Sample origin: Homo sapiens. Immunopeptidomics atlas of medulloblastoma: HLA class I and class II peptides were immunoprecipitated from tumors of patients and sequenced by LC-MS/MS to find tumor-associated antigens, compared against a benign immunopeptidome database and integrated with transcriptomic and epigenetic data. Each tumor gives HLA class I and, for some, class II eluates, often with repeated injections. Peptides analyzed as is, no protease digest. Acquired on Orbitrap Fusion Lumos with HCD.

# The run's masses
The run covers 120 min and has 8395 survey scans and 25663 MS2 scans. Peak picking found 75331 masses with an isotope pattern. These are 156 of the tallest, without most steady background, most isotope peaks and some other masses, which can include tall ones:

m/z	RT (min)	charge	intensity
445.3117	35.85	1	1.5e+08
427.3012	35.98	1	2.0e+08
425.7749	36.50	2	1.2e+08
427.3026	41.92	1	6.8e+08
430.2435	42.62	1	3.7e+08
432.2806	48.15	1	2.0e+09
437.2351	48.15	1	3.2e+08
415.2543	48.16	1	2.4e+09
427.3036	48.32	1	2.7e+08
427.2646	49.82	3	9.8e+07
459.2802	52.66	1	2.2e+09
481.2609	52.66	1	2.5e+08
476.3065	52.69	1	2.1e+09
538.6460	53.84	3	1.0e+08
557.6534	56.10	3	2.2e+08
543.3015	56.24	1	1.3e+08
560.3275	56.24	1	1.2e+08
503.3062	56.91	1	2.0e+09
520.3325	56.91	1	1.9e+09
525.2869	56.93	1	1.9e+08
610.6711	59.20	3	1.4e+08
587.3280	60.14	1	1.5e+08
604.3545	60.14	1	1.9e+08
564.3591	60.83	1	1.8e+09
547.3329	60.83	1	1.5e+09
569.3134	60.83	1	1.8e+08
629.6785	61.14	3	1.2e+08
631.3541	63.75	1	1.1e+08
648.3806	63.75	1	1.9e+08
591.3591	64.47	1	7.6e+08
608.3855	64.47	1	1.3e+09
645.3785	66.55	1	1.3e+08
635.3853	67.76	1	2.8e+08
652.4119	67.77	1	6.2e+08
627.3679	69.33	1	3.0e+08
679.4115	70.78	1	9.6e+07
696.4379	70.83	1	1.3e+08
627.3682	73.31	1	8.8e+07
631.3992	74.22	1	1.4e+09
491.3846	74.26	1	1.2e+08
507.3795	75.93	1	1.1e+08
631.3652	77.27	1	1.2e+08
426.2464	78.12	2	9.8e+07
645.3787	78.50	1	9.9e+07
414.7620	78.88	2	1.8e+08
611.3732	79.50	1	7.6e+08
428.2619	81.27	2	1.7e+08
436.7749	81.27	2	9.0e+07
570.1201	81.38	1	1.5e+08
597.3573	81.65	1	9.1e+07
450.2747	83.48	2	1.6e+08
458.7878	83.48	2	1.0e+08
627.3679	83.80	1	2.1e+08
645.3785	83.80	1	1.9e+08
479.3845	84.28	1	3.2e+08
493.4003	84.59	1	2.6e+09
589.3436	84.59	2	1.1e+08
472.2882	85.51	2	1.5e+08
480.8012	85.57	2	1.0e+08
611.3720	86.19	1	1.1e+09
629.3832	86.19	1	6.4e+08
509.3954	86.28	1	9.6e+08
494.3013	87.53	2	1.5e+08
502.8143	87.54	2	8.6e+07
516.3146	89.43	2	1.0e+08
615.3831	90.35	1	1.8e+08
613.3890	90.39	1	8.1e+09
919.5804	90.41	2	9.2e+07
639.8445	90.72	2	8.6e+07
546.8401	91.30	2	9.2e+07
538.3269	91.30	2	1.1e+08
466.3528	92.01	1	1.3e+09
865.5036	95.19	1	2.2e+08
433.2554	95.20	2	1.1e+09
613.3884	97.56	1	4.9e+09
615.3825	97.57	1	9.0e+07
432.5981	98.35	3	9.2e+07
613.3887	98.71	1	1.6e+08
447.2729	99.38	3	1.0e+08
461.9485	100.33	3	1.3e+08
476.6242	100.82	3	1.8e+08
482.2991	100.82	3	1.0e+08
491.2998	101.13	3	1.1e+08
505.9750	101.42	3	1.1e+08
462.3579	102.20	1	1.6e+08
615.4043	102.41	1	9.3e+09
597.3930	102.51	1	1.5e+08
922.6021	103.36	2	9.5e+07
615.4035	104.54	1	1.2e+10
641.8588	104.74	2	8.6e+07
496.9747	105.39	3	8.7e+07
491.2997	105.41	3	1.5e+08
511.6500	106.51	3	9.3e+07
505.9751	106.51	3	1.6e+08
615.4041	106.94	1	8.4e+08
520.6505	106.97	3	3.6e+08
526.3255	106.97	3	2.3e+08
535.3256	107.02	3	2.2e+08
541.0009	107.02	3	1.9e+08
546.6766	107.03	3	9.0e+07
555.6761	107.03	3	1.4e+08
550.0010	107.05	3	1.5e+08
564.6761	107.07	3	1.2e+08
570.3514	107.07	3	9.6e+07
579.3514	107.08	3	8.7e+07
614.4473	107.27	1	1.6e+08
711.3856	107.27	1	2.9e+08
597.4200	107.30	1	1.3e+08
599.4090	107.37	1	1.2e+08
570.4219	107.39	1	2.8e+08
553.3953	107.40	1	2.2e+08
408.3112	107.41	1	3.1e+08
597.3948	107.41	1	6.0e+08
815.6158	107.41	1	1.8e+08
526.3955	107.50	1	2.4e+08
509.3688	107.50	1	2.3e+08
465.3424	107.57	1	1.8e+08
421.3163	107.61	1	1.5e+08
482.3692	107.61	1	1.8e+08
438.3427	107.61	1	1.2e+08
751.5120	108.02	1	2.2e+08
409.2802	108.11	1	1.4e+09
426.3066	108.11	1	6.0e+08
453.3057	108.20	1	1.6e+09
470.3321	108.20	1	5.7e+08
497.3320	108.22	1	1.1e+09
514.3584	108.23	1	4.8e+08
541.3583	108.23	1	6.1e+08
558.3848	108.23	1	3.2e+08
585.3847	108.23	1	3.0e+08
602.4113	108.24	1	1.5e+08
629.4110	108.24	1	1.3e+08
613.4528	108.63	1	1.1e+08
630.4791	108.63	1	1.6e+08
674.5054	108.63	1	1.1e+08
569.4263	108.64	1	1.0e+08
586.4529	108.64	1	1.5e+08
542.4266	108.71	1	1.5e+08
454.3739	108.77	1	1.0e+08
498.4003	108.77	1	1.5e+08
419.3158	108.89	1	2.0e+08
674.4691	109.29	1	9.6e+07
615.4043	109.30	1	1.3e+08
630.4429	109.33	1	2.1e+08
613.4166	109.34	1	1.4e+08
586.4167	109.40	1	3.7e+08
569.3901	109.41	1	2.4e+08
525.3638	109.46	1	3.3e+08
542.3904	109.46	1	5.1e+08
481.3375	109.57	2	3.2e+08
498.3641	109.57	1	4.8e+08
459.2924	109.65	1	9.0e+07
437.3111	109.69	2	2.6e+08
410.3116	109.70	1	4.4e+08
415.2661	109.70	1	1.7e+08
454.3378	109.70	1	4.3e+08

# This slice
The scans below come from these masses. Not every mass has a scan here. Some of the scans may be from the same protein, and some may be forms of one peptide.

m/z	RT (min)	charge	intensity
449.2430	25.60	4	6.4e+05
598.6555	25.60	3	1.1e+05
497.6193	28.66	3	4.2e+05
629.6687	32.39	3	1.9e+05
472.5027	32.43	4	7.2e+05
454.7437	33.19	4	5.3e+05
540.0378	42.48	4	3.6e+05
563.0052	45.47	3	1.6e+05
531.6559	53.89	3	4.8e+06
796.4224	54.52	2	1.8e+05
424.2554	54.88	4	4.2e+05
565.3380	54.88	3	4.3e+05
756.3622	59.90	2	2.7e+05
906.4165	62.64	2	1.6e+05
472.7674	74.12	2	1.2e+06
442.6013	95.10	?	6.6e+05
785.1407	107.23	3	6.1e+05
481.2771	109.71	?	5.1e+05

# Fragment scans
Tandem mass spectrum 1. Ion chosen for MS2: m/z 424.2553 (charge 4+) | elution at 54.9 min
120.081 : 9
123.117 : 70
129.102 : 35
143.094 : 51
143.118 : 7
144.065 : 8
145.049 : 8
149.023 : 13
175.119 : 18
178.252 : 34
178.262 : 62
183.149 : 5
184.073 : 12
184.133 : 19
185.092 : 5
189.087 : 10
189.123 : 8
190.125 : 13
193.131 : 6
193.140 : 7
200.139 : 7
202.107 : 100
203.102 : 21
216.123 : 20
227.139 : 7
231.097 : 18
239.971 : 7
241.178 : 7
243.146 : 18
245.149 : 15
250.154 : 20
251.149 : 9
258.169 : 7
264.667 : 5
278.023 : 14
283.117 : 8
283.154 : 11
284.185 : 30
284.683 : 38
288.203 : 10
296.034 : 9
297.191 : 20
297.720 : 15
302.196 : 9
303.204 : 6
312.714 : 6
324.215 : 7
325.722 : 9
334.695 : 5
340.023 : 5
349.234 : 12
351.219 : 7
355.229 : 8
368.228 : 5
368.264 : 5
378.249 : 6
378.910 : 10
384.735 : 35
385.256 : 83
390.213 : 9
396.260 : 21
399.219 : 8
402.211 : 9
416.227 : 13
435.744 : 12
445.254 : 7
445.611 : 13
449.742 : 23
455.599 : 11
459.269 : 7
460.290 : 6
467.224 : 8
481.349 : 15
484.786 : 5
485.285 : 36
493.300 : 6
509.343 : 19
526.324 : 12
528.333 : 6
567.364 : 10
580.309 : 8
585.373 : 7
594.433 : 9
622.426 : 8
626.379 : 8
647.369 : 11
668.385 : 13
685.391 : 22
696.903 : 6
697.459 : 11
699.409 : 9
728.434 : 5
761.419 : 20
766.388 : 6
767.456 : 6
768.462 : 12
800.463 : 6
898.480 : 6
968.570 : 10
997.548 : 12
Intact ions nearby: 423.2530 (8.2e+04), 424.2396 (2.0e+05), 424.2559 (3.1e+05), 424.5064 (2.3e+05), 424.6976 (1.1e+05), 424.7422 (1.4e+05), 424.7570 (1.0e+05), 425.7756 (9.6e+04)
Rank 1: TEAKAFLHVPAKVIIG
Estimated probability: 0.90
Identified fragments: {"449.742": "b8 2+", "203.102": "a2", "761.419": "b7", "231.097": "b2", "349.234": "y7 2+", "997.548": "b9", "647.369": "b12 2+", "697.459": "y7", "120.081": "imm(F)", "189.123": "y2", "898.480": "b8", "696.903": "b13 2+"}
Another precursor seems to contribute: DTIHIWKTNSLPLR, charge 4, m/z 424.24; its peaks: y1 175.119, y2 288.203, y3 385.256, b4 467.224, b5 580.309, y5 585.373, b6 766.388, y7 800.463

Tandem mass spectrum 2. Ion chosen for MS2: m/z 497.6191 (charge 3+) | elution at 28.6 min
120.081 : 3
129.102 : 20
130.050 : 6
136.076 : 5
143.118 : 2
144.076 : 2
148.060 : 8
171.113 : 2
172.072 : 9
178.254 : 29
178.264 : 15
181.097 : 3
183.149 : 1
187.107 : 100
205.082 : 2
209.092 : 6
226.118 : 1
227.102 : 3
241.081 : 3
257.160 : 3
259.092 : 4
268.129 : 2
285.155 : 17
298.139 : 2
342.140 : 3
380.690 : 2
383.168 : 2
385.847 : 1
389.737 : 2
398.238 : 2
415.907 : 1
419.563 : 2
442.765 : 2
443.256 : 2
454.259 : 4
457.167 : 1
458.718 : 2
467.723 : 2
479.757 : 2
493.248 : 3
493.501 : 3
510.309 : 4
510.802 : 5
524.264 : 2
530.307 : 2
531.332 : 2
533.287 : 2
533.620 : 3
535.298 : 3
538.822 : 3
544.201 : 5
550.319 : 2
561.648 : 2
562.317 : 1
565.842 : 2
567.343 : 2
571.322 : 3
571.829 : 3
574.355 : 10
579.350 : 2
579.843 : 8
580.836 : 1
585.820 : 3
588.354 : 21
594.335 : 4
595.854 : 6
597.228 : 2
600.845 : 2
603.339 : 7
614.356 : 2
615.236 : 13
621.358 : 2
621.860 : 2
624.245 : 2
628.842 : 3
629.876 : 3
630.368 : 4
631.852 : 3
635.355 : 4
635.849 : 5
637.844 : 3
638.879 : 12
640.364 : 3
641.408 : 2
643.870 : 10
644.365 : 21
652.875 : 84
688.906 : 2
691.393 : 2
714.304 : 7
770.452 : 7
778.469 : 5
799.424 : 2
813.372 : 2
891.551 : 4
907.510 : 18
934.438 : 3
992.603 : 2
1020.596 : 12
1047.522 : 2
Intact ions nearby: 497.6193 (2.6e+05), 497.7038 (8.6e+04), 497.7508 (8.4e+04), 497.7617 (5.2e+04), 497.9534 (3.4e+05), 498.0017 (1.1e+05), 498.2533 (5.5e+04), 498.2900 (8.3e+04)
Rank 1: NGLIHRKTVGVEPA
Estimated probability: 0.99
Identified fragments: {"187.107": "y2", "652.875": "b12 2+", "588.354": "b11 2+", "644.365": "b12-NH3 2+", "285.155": "b3", "643.870": "b12-H2O 2+", "172.072": "b2", "579.843": "b11-NH3 2+", "209.092": "internal EP-H2O", "510.309": "b9 2+", "538.822": "b10 2+", "257.160": "a3", "535.298": "b5", "227.102": "internal EP", "143.118": "internal GL-CO", "398.238": "b4", "691.393": "b6", "298.139": "y3-H2O", "144.076": "a2", "530.307": "b10-NH3 2+", "268.129": "b3-NH3", "688.906": "y13 2+", "579.350": "b11-H2O 2+", "171.113": "internal GL"}

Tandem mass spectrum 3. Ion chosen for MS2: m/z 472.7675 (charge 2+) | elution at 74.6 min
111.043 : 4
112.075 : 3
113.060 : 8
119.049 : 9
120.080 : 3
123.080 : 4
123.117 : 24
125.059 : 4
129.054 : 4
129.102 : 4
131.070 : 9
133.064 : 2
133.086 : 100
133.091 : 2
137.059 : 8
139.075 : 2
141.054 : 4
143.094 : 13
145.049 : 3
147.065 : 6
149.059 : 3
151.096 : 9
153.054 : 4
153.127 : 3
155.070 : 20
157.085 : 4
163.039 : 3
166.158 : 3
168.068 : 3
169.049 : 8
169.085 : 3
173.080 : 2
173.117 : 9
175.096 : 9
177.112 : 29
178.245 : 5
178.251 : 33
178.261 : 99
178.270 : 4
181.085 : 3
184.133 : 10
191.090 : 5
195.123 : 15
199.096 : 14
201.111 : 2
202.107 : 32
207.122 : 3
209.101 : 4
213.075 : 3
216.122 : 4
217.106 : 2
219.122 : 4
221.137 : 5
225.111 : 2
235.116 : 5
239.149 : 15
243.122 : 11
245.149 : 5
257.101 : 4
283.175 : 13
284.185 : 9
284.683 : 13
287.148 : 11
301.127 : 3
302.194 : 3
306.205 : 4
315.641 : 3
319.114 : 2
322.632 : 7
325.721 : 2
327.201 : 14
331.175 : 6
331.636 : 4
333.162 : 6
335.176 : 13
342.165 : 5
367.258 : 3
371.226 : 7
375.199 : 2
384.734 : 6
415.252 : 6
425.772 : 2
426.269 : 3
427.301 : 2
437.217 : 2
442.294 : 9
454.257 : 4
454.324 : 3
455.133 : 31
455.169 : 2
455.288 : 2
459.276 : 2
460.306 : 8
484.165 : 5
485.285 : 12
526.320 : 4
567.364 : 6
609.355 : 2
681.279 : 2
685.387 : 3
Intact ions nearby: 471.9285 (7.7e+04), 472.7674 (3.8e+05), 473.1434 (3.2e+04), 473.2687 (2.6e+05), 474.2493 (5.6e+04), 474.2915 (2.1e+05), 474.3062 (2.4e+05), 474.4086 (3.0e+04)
Rank 1: unassigned

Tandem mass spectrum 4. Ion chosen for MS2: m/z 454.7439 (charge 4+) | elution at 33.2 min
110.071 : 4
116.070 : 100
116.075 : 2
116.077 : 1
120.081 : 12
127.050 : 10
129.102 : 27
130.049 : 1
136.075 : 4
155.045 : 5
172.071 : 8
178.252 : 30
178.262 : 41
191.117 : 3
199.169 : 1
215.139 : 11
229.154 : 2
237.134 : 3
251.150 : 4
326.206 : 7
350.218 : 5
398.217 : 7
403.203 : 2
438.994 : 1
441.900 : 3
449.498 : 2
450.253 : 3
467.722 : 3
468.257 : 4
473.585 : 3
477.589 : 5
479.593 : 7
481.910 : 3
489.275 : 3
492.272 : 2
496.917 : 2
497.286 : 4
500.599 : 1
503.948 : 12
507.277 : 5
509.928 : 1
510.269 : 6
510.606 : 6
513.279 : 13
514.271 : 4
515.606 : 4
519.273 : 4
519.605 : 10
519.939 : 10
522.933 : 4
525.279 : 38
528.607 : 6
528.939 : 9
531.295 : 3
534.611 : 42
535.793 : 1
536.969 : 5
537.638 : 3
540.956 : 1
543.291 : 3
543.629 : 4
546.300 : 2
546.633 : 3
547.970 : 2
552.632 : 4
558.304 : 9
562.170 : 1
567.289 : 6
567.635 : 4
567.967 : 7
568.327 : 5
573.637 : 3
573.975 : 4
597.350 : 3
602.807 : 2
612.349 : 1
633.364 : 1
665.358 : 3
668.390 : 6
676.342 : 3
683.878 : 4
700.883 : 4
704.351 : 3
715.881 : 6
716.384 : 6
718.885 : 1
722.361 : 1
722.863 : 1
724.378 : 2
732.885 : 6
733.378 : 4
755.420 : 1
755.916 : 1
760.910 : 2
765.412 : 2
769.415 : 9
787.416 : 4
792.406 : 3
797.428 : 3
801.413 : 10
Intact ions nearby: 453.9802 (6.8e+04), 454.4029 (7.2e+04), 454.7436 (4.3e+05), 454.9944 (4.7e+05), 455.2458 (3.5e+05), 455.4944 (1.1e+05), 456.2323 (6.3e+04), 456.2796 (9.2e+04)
Rank 1: GNTM[Oxidation]RKTEAKAFLHVP
Estimated probability: 0.99
Identified fragments: {"116.070": "y1", "534.611": "b14 3+", "120.081": "imm(F)", "215.139": "y2", "801.413": "b14 2+", "172.071": "b2", "567.967": "b15 3+ isotope", "398.217": "internal FLH", "732.885": "b13 2+", "567.289": "b10 2+", "155.045": "b2-NH3", "350.218": "internal LHV", "497.286": "internal FLHV", "567.635": "b15 3+", "110.071": "imm(H)", "704.351": "b6", "676.342": "b12 2+", "467.722": "b8 2+", "792.406": "b14-H2O 2+", "602.807": "b11 2+", "403.203": "b7 2+", "612.349": "y5"}

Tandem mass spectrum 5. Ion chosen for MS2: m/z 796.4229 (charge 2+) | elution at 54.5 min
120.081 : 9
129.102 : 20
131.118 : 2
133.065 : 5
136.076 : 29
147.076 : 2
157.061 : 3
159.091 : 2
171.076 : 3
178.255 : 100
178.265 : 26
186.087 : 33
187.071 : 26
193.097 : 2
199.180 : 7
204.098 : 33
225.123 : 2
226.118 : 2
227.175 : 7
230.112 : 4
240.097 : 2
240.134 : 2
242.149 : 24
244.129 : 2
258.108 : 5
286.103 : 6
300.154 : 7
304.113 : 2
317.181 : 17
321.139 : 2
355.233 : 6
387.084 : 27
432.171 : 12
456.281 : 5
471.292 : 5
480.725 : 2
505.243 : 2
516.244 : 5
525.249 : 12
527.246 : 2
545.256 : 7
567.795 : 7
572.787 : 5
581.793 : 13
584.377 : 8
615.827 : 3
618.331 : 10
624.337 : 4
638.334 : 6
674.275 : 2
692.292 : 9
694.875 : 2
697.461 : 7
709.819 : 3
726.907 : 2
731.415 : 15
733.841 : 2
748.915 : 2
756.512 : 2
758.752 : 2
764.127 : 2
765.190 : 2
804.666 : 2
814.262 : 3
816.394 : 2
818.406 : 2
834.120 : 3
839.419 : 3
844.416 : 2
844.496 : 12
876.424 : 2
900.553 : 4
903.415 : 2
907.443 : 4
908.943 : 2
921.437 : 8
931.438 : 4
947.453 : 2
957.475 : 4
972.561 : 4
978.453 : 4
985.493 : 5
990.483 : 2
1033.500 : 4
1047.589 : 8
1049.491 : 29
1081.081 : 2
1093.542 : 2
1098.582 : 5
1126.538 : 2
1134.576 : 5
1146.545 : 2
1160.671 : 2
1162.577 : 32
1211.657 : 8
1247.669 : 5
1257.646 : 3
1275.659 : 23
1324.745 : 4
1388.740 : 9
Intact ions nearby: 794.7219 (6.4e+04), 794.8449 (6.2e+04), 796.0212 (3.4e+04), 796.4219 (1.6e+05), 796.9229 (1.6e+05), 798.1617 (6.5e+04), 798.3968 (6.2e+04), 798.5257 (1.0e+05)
Rank 1: SSEQIM[Oxidation]KTGALLLQG
Estimated probability: 0.99
Identified fragments: {"186.087": "y2-H2O", "204.098": "y2", "1162.577": "b11", "1049.491": "b10", "187.071": "y2-NH3", "242.149": "internal GAL", "1275.659": "b12", "317.181": "y3", "581.793": "b11 2+", "525.249": "b10 2+", "432.171": "b4", "692.292": "b6", "1388.740": "b13", "921.437": "b8", "1047.589": "y10", "1211.657": "b12-CH4SO", "300.154": "y3-NH3", "545.256": "b5", "286.103": "b3-H2O", "355.233": "internal LLQ", "638.334": "b12 2+", "985.493": "b10-CH4SO", "1098.582": "b11-CH4SO", "516.244": "b10-H2O 2+", "1134.576": "a11", "572.787": "b11-H2O 2+", "1247.669": "a12", "1324.745": "b13-CH4SO", "978.453": "b9", "230.112": "internal TGA", "900.553": "y9", "1257.646": "b12-H2O", "157.061": "b2-H2O", "480.725": "b9-H2O 2+", "674.275": "b6-H2O", "1160.671": "y11", "147.076": "a2", "694.875": "b13 2+", "903.415": "b8-H2O", "527.246": "b5-H2O", "304.113": "b3"}

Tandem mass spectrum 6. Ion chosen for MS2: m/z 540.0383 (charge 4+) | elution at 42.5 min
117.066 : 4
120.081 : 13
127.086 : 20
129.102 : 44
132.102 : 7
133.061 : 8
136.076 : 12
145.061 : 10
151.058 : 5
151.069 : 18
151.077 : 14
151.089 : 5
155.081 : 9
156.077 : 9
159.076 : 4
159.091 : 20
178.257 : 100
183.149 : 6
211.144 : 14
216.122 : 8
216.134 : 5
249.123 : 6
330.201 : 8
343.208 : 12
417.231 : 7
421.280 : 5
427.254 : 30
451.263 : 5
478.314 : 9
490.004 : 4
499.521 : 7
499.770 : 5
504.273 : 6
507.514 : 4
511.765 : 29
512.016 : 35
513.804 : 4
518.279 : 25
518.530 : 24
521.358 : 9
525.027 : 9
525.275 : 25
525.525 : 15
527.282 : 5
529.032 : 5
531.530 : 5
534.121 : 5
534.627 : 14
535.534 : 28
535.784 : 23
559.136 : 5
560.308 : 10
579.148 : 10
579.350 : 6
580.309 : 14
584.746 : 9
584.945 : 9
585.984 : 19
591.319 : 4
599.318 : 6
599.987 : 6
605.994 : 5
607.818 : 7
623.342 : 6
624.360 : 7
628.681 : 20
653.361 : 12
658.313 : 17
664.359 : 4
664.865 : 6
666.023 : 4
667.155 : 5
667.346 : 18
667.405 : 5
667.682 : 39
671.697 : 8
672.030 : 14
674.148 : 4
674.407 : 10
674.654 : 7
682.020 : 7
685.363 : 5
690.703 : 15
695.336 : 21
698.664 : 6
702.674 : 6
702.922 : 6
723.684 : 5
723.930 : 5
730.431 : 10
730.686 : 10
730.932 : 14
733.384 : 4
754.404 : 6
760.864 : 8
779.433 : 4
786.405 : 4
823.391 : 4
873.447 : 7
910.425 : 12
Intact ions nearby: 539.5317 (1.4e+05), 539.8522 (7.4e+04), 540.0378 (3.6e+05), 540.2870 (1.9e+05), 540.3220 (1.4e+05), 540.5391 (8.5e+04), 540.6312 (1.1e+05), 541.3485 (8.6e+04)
Rank 1: SGEKTFRTLVKSQDERYI
Estimated probability: 0.99
Identified fragments: {"535.534": "precursor-H2O 4+", "518.279": "y17 4+", "518.530": "y17 4+ isotope", "535.784": "precursor-NH3 4+", "695.336": "y5", "628.681": "y15 3+", "585.984": "y14 3+", "690.703": "y17 3+", "580.309": "y4", "672.030": "y16 3+ isotope", "120.081": "imm(F)", "910.425": "y7", "136.076": "imm(Y)", "145.061": "b2", "560.308": "b10 2+", "671.697": "y16 3+", "132.102": "y1", "624.360": "b11 2+", "451.263": "y3", "117.066": "a2", "823.391": "y6"}

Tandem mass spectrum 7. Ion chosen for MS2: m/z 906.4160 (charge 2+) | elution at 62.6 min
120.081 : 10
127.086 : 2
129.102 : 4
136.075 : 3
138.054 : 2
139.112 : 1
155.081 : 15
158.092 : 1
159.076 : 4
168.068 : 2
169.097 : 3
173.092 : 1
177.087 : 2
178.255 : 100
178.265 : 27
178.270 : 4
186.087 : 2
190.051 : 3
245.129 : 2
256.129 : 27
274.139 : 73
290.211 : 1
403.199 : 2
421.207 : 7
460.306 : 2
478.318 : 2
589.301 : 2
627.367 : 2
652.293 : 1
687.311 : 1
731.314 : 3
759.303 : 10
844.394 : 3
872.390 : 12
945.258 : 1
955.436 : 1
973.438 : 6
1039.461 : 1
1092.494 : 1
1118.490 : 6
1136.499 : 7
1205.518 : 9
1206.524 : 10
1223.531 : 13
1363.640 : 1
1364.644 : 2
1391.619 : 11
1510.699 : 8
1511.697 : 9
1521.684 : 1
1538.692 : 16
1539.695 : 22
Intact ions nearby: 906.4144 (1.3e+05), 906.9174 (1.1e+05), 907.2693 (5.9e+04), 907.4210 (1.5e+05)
Rank 1: NADGTYHITYSPAFPGT
Estimated probability: 0.99
Identified fragments: {"274.139": "y3", "256.129": "y3-H2O", "1539.695": "b14 isotope", "1538.692": "b14", "155.081": "internal PG", "1223.531": "b11", "872.390": "b8", "1391.619": "b13", "120.081": "imm(F)", "1206.524": "b11-H2O isotope", "759.303": "b7", "1205.518": "b11-H2O", "1511.697": "a14 isotope", "1510.699": "a14", "421.207": "y4", "1136.499": "b10", "973.438": "b9", "1118.490": "b10-H2O", "159.076": "y2-H2O", "136.075": "imm(Y)", "844.394": "a8", "169.097": "internal PA", "731.314": "a7", "403.199": "y4-H2O", "589.301": "y6", "186.087": "b2", "245.129": "internal FP", "177.087": "y2", "127.086": "internal PG-CO", "687.311": "b13-H2O 2+", "158.092": "a2"}

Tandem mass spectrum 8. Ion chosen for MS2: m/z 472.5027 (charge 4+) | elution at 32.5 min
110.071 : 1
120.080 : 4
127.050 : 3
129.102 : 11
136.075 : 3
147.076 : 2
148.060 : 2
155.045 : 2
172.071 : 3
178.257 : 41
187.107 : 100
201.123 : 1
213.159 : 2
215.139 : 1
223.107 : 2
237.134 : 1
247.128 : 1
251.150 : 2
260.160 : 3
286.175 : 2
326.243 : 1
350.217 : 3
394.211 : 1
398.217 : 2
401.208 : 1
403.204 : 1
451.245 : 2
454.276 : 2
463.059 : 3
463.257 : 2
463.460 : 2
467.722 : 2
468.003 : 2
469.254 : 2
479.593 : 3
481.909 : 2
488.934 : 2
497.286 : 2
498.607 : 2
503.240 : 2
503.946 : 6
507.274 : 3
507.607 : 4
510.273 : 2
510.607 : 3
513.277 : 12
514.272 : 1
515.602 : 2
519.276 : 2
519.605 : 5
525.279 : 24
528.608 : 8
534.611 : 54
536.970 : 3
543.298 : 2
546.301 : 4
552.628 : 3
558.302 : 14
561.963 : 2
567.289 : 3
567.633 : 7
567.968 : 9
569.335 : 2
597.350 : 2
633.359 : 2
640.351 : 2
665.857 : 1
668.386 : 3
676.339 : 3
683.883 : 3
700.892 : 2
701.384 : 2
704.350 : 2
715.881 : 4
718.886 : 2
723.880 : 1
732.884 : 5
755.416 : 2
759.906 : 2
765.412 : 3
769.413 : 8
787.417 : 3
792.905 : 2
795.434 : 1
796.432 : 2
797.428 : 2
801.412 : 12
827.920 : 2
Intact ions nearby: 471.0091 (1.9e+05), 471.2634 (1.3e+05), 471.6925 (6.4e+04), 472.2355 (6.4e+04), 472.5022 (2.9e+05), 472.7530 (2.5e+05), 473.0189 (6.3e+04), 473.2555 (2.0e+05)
Relative to scan 4, the neutral mass is about 71.04 Da heavier. Shared peaks include scan 4's b7 2+, b8 2+, b10 2+, b12 2+, b13 2+, b14 2+, b14 3+ and b15 3+. Moved by the same mass: scan 4's y1 to 187.107 (y2 here), y2 to 286.175 (y3 here).
Rank 1: GNTM[Oxidation]RKTEAKAFLHVPA
Estimated probability: 0.99
Identified fragments: {"187.107": "y2", "534.611": "b14 3+", "801.412": "b14 2+", "567.968": "b15 3+ isotope", "567.633": "b15 3+", "732.884": "b13 2+", "120.080": "imm(F)", "567.289": "b10 2+", "172.071": "b2", "350.217": "internal LHV", "676.339": "b12 2+", "398.217": "internal FLH", "251.150": "internal LH", "155.045": "b2-NH3", "467.722": "b8 2+", "792.905": "b14-NH3 2+", "503.240": "b9 2+", "704.350": "b6", "497.286": "internal FLHV", "469.254": "internal AFLH", "468.003": "precursor-H2O 4+", "286.175": "y3", "640.351": "b6-CH4SO", "237.134": "internal HV", "110.071": "imm(H)", "723.880": "b13-H2O 2+", "403.204": "b7 2+"}

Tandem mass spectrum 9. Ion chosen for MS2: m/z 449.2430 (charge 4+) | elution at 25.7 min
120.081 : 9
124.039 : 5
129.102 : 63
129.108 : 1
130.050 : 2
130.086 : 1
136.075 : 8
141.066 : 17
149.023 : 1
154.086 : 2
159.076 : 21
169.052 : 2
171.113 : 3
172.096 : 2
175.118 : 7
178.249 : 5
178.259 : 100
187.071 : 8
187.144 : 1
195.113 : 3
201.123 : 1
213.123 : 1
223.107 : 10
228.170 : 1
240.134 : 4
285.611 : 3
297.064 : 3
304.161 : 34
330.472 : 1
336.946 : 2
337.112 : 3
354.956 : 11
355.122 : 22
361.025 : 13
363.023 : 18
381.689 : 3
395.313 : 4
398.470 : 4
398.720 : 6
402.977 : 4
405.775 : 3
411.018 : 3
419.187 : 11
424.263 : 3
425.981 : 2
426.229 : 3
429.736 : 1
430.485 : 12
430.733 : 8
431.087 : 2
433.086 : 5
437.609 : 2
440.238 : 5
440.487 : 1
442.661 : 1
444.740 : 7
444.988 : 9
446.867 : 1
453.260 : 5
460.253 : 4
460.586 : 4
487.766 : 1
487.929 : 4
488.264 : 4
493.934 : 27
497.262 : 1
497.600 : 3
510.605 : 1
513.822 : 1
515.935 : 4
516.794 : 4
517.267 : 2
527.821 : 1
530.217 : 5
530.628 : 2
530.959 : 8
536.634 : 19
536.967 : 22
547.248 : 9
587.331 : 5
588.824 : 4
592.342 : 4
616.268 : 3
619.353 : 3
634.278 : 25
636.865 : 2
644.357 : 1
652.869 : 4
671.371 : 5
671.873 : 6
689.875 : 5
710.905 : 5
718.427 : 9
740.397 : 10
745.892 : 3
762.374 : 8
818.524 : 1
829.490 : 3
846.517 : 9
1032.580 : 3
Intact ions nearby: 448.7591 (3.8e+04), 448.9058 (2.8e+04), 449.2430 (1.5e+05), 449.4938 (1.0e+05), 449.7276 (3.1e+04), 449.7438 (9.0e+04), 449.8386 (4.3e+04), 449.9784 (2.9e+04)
Rank 1: GEKTFRTLVKSQDER
Estimated probability: 0.99
Identified fragments: {"304.161": "y2", "493.934": "y12 3+", "634.278": "y5", "536.967": "y13 3+ isotope", "159.076": "a2", "536.634": "y13 3+", "419.187": "y3", "740.397": "y12 2+", "547.248": "y4", "120.081": "imm(F)", "444.988": "precursor-NH3 4+", "187.071": "b2", "762.374": "y6", "175.118": "y1", "444.740": "precursor-H2O 4+", "689.875": "y11 2+", "530.217": "y4-NH3", "460.586": "y11 3+ isotope", "516.794": "b9 2+", "460.253": "y11 3+", "497.600": "b13 3+", "381.689": "y6 2+", "616.268": "y5-H2O", "1032.580": "b9", "487.766": "y8 2+"}

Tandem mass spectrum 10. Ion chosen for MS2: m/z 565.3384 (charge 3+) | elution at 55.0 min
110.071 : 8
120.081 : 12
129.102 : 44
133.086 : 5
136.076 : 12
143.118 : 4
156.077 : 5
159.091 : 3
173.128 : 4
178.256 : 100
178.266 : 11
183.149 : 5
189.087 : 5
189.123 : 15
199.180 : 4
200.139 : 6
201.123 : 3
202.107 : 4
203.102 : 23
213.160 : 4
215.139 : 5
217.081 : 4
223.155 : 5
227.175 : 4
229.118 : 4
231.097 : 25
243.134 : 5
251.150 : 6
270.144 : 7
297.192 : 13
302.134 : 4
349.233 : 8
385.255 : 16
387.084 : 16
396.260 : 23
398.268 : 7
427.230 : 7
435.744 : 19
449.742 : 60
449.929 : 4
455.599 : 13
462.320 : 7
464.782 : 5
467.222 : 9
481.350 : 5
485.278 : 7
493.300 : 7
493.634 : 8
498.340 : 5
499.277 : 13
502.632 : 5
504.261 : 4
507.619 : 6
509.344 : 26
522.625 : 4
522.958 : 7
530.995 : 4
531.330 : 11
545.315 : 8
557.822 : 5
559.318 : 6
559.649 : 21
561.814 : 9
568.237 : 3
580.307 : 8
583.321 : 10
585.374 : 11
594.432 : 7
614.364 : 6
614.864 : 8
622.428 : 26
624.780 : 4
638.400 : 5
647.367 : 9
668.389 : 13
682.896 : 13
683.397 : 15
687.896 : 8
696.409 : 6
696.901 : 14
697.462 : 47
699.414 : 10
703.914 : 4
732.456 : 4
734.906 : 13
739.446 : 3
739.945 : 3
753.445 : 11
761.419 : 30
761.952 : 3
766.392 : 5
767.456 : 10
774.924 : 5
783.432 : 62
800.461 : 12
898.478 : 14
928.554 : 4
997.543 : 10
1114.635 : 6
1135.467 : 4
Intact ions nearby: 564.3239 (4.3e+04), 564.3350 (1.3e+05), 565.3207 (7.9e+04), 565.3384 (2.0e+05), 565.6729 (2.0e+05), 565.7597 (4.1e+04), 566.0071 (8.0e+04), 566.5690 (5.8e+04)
Same neutral mass as scan 1, at another charge and at about the same time. The peaks in common include scan 1's b8, b8 2+, b9, b12 2+, b13 2+, y2, y7 and y7 2+.
Rank 1: TEAKAFLHVPAKVIIG
Estimated probability: 0.99
Identified fragments: {"449.742": "b8 2+", "697.462": "y7", "761.419": "b7", "509.344": "internal PAKVI", "622.428": "internal PAKVII", "231.097": "b2", "203.102": "a2", "396.260": "internal VPAK", "189.123": "y2", "898.478": "b8", "696.901": "b13 2+", "499.277": "b9 2+", "297.192": "internal PAK", "120.081": "imm(F)", "753.445": "b14 2+", "583.321": "b11 2+", "997.543": "b9", "647.367": "b12 2+", "349.233": "y7 2+", "110.071": "imm(H)", "687.896": "b13-H2O 2+", "732.456": "y14 2+", "302.134": "b3"}
Another precursor seems to contribute: DTIHIWKTNSLPLR, charge 3, m/z 565.32; its peaks: b2 217.081, y3 385.255, b4 467.222, y4 498.340, b5 580.307, y5 585.374, y6 699.414, b6 766.392, y7 800.461, y8 928.554, y9 1114.635

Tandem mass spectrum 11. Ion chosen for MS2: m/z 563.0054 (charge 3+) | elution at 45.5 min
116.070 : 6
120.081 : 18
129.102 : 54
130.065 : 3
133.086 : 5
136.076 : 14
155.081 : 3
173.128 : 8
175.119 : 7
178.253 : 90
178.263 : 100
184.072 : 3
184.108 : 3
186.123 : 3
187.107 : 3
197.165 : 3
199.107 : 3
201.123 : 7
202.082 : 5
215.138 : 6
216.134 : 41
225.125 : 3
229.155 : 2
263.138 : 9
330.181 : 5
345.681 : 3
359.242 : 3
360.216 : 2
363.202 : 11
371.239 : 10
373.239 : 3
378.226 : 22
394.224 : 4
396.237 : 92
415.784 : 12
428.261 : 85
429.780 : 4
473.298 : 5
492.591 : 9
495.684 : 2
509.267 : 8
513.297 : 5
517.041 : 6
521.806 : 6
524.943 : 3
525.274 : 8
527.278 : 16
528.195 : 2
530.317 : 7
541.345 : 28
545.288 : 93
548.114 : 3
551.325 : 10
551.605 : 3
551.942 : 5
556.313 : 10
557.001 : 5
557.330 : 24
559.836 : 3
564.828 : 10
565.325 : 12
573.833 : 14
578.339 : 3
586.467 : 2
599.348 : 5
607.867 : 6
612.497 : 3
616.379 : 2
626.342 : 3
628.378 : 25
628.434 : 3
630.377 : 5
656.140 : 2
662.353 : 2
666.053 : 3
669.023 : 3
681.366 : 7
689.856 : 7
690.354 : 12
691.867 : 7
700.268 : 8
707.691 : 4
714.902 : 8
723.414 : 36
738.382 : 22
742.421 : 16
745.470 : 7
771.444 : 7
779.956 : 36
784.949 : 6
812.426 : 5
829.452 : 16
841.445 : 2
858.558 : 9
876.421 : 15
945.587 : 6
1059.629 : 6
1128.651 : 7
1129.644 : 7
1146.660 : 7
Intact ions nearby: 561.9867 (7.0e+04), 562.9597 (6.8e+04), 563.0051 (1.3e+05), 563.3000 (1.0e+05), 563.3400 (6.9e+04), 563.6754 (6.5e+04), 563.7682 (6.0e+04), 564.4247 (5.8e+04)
Rank 1: KILRYALSNSIGPVR
Estimated probability: 0.99
Identified fragments: {"428.261": "y4", "723.414": "y13 2+", "779.956": "y14 2+", "541.345": "y5", "628.378": "y6", "557.330": "precursor-NH3 3+", "742.421": "y7", "829.452": "y8", "573.833": "b10 2+", "136.076": "imm(Y)", "565.325": "b10-NH3 2+", "363.202": "y7-NH3 2+", "371.239": "y3", "564.828": "b10-H2O 2+", "858.558": "b7", "714.902": "y13-NH3 2+", "1129.644": "b10-NH3", "771.444": "y14-NH3 2+", "175.119": "y1", "745.470": "b6", "530.317": "b9 2+", "1128.651": "b10-H2O", "1146.660": "b10", "521.806": "b9-NH3 2+", "1059.629": "b9", "945.587": "b8", "473.298": "b8 2+", "812.426": "y8-NH3", "557.001": "precursor-H2O 3+", "630.377": "b11 2+", "429.780": "b7 2+", "186.123": "y3 2+", "373.239": "b6 2+"}

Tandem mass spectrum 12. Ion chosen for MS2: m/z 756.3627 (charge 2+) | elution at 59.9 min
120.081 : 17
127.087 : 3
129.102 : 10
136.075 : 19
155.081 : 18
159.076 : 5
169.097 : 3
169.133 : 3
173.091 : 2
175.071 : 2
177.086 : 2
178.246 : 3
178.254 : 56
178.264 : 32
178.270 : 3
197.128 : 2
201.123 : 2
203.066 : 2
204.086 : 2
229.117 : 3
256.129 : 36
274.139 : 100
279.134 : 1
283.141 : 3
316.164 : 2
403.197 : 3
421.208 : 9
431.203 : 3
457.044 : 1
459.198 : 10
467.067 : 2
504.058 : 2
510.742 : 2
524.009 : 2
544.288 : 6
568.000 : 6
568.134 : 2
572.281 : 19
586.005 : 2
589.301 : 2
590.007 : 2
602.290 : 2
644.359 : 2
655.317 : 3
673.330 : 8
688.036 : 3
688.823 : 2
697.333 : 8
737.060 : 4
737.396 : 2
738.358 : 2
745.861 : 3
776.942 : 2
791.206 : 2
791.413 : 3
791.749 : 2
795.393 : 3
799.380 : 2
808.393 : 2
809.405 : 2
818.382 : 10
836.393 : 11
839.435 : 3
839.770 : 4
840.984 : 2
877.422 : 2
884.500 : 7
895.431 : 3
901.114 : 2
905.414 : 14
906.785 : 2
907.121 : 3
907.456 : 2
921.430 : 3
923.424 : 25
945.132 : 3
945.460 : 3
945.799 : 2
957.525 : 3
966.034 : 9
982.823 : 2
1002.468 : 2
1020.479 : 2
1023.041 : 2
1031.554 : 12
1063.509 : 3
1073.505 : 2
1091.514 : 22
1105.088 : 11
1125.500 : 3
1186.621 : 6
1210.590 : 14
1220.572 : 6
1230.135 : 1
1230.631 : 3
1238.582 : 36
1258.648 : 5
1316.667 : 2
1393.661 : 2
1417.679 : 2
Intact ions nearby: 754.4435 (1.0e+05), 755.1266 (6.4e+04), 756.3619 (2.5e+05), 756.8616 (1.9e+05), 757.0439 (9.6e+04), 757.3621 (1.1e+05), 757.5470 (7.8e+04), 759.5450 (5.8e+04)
Relative to scan 7, this peptide measures about 300.11 Da lighter. Recurring here: scan 7's y2, y3, y4 and y6. Shifted by that mass: that scan's b7 to 459.198 (b4 here), b8 to 572.281 (b5 here), b9 to 673.330 (b6 here), b10 to 836.393 (b7 here), b11 to 923.424 (b8 here).
Rank 1: GTYHITYSPAFPGT
Estimated probability: 0.99
Identified fragments: {"274.139": "y3", "256.129": "y3-H2O", "1238.582": "b11", "923.424": "b8", "1091.514": "b10", "136.075": "imm(Y)", "572.281": "b5", "155.081": "internal PG", "120.081": "imm(F)", "905.414": "b8-H2O", "1210.590": "a11", "836.393": "b7", "459.198": "b4", "818.382": "b7-H2O", "421.208": "y4", "673.330": "b6", "1220.572": "b11-H2O", "544.288": "a5", "159.076": "b2", "431.203": "a4", "169.097": "internal PA", "895.431": "a8", "655.317": "b6-H2O", "127.087": "internal PG-CO", "403.197": "y4-H2O", "316.164": "internal PAF", "1020.479": "b9", "1073.505": "b10-H2O", "510.742": "b9 2+", "1002.468": "b9-H2O", "589.301": "y6", "808.393": "a7", "177.086": "y2"}

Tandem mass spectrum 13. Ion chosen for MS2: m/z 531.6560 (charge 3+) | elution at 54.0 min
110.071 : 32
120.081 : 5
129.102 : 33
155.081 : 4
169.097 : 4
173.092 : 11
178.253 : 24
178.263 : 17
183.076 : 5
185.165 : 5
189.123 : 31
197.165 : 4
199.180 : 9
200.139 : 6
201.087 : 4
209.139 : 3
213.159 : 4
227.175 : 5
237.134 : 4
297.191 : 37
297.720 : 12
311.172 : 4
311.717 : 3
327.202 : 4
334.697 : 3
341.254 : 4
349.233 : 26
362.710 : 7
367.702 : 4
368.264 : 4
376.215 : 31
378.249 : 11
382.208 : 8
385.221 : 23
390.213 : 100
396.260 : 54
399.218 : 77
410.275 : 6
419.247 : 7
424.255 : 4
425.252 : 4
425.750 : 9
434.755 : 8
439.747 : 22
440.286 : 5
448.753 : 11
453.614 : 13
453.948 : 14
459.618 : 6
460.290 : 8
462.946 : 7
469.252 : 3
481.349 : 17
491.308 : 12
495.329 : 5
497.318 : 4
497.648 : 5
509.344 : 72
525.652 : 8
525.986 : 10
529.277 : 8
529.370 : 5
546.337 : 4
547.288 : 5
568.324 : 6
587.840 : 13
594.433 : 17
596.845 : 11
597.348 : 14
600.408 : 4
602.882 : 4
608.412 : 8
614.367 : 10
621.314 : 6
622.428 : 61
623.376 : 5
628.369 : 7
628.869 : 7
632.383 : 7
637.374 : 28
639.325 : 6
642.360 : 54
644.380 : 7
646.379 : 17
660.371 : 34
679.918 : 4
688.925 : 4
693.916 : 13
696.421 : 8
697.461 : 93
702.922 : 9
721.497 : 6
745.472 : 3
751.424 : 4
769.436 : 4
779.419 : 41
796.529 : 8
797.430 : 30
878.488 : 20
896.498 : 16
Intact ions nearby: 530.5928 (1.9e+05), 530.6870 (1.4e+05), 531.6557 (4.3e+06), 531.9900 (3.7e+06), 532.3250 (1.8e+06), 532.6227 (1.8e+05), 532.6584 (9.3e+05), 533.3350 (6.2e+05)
Compared with scan 1, the neutral mass is about 101.05 Da lighter. Shared peaks include scan 1's y2, y7 and y7 2+. Moved by the same mass, divided by the ion's charge: that scan's b7 to 660.371 (b6 here), b8 to 797.430 (b7 here), b8 2+ to 399.218 (b7 2+ here), b9 to 896.498 (b8 here), b12 2+ to 596.845 (b11 2+ here).
Rank 1: EAKAFLHVPAKVIIG
Estimated probability: 0.99
Identified fragments: {"390.213": "b7-H2O 2+", "697.461": "y7", "399.218": "b7 2+", "509.344": "internal PAKVI", "622.428": "internal PAKVII", "396.260": "internal VPAK", "642.360": "b6-H2O", "779.419": "b7-H2O", "297.191": "internal PAK", "660.371": "b6", "110.071": "imm(H)", "189.123": "y2", "797.430": "b7", "637.374": "b12-H2O 2+", "349.233": "y7 2+", "439.747": "b8-H2O 2+", "878.488": "b8-H2O", "646.379": "b12 2+", "896.498": "b8", "597.348": "b11 2+ isotope", "587.840": "b11-H2O 2+", "693.916": "b13-H2O 2+", "448.753": "b8 2+", "173.092": "a2", "596.845": "b11 2+", "525.986": "precursor-H2O 3+ isotope", "702.922": "b13 2+", "199.180": "internal II-CO", "460.290": "internal KAFL", "796.529": "y8", "525.652": "precursor-H2O 3+", "382.208": "b4-H2O", "529.277": "b5-H2O", "200.139": "internal AK", "183.076": "b2-H2O", "547.288": "b5", "227.175": "internal II", "529.370": "y5", "185.165": "internal VI-CO", "120.081": "imm(F)", "201.087": "b2", "213.159": "internal VI", "237.134": "internal HV", "311.172": "b3-H2O", "600.408": "y6", "169.097": "internal PA", "769.436": "a7", "341.254": "internal KVI", "469.252": "internal AFLH", "209.139": "internal HV-CO"}

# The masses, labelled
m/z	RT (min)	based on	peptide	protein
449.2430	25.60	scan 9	GEKTFRTLVKSQDER	CACNA2D1
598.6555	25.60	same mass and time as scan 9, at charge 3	GEKTFRTLVKSQDER	CACNA2D1
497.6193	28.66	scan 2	NGLIHRKTVGVEPA	RPL28
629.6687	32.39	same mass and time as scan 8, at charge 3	GNTM[Oxidation]RKTEAKAFLHVPA	NID1
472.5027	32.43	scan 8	GNTM[Oxidation]RKTEAKAFLHVPA	NID1
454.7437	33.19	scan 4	GNTM[Oxidation]RKTEAKAFLHVP	NID1
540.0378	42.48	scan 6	SGEKTFRTLVKSQDERYI	CACNA2D1
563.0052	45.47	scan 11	KILRYALSNSIGPVR	NID1
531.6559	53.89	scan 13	EAKAFLHVPAKVIIG	NID1
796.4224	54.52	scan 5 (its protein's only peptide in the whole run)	SSEQIM[Oxidation]KTGALLLQG	BAX (rests on one peptide)
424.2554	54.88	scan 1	TEAKAFLHVPAKVIIG	NID1
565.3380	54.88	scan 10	TEAKAFLHVPAKVIIG	NID1
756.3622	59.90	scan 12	GTYHITYSPAFPGT	FLNC
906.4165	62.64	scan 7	NADGTYHITYSPAFPGT	FLNC
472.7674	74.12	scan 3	no label	-
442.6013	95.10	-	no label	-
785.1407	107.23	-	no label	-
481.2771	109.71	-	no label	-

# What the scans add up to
- Scans 1, 4, 8, 10, 11 and 13: 5 peptides of Nidogen-1 (NID1, P14543). These scans cover residues 647-661 and 961-982 of its 1247 residues.
- Scans 6 and 9: 2 peptides of Voltage-dependent calcium channel subunit alpha-2/delta-1 (CACNA2D1, P54289). These scans cover residues 583-600 of its 1103 residues.
- Scans 7 and 12: 2 peptides of Filamin-C (FLNC, Q14315). These scans cover residues 1207-1223 of its 2725 residues.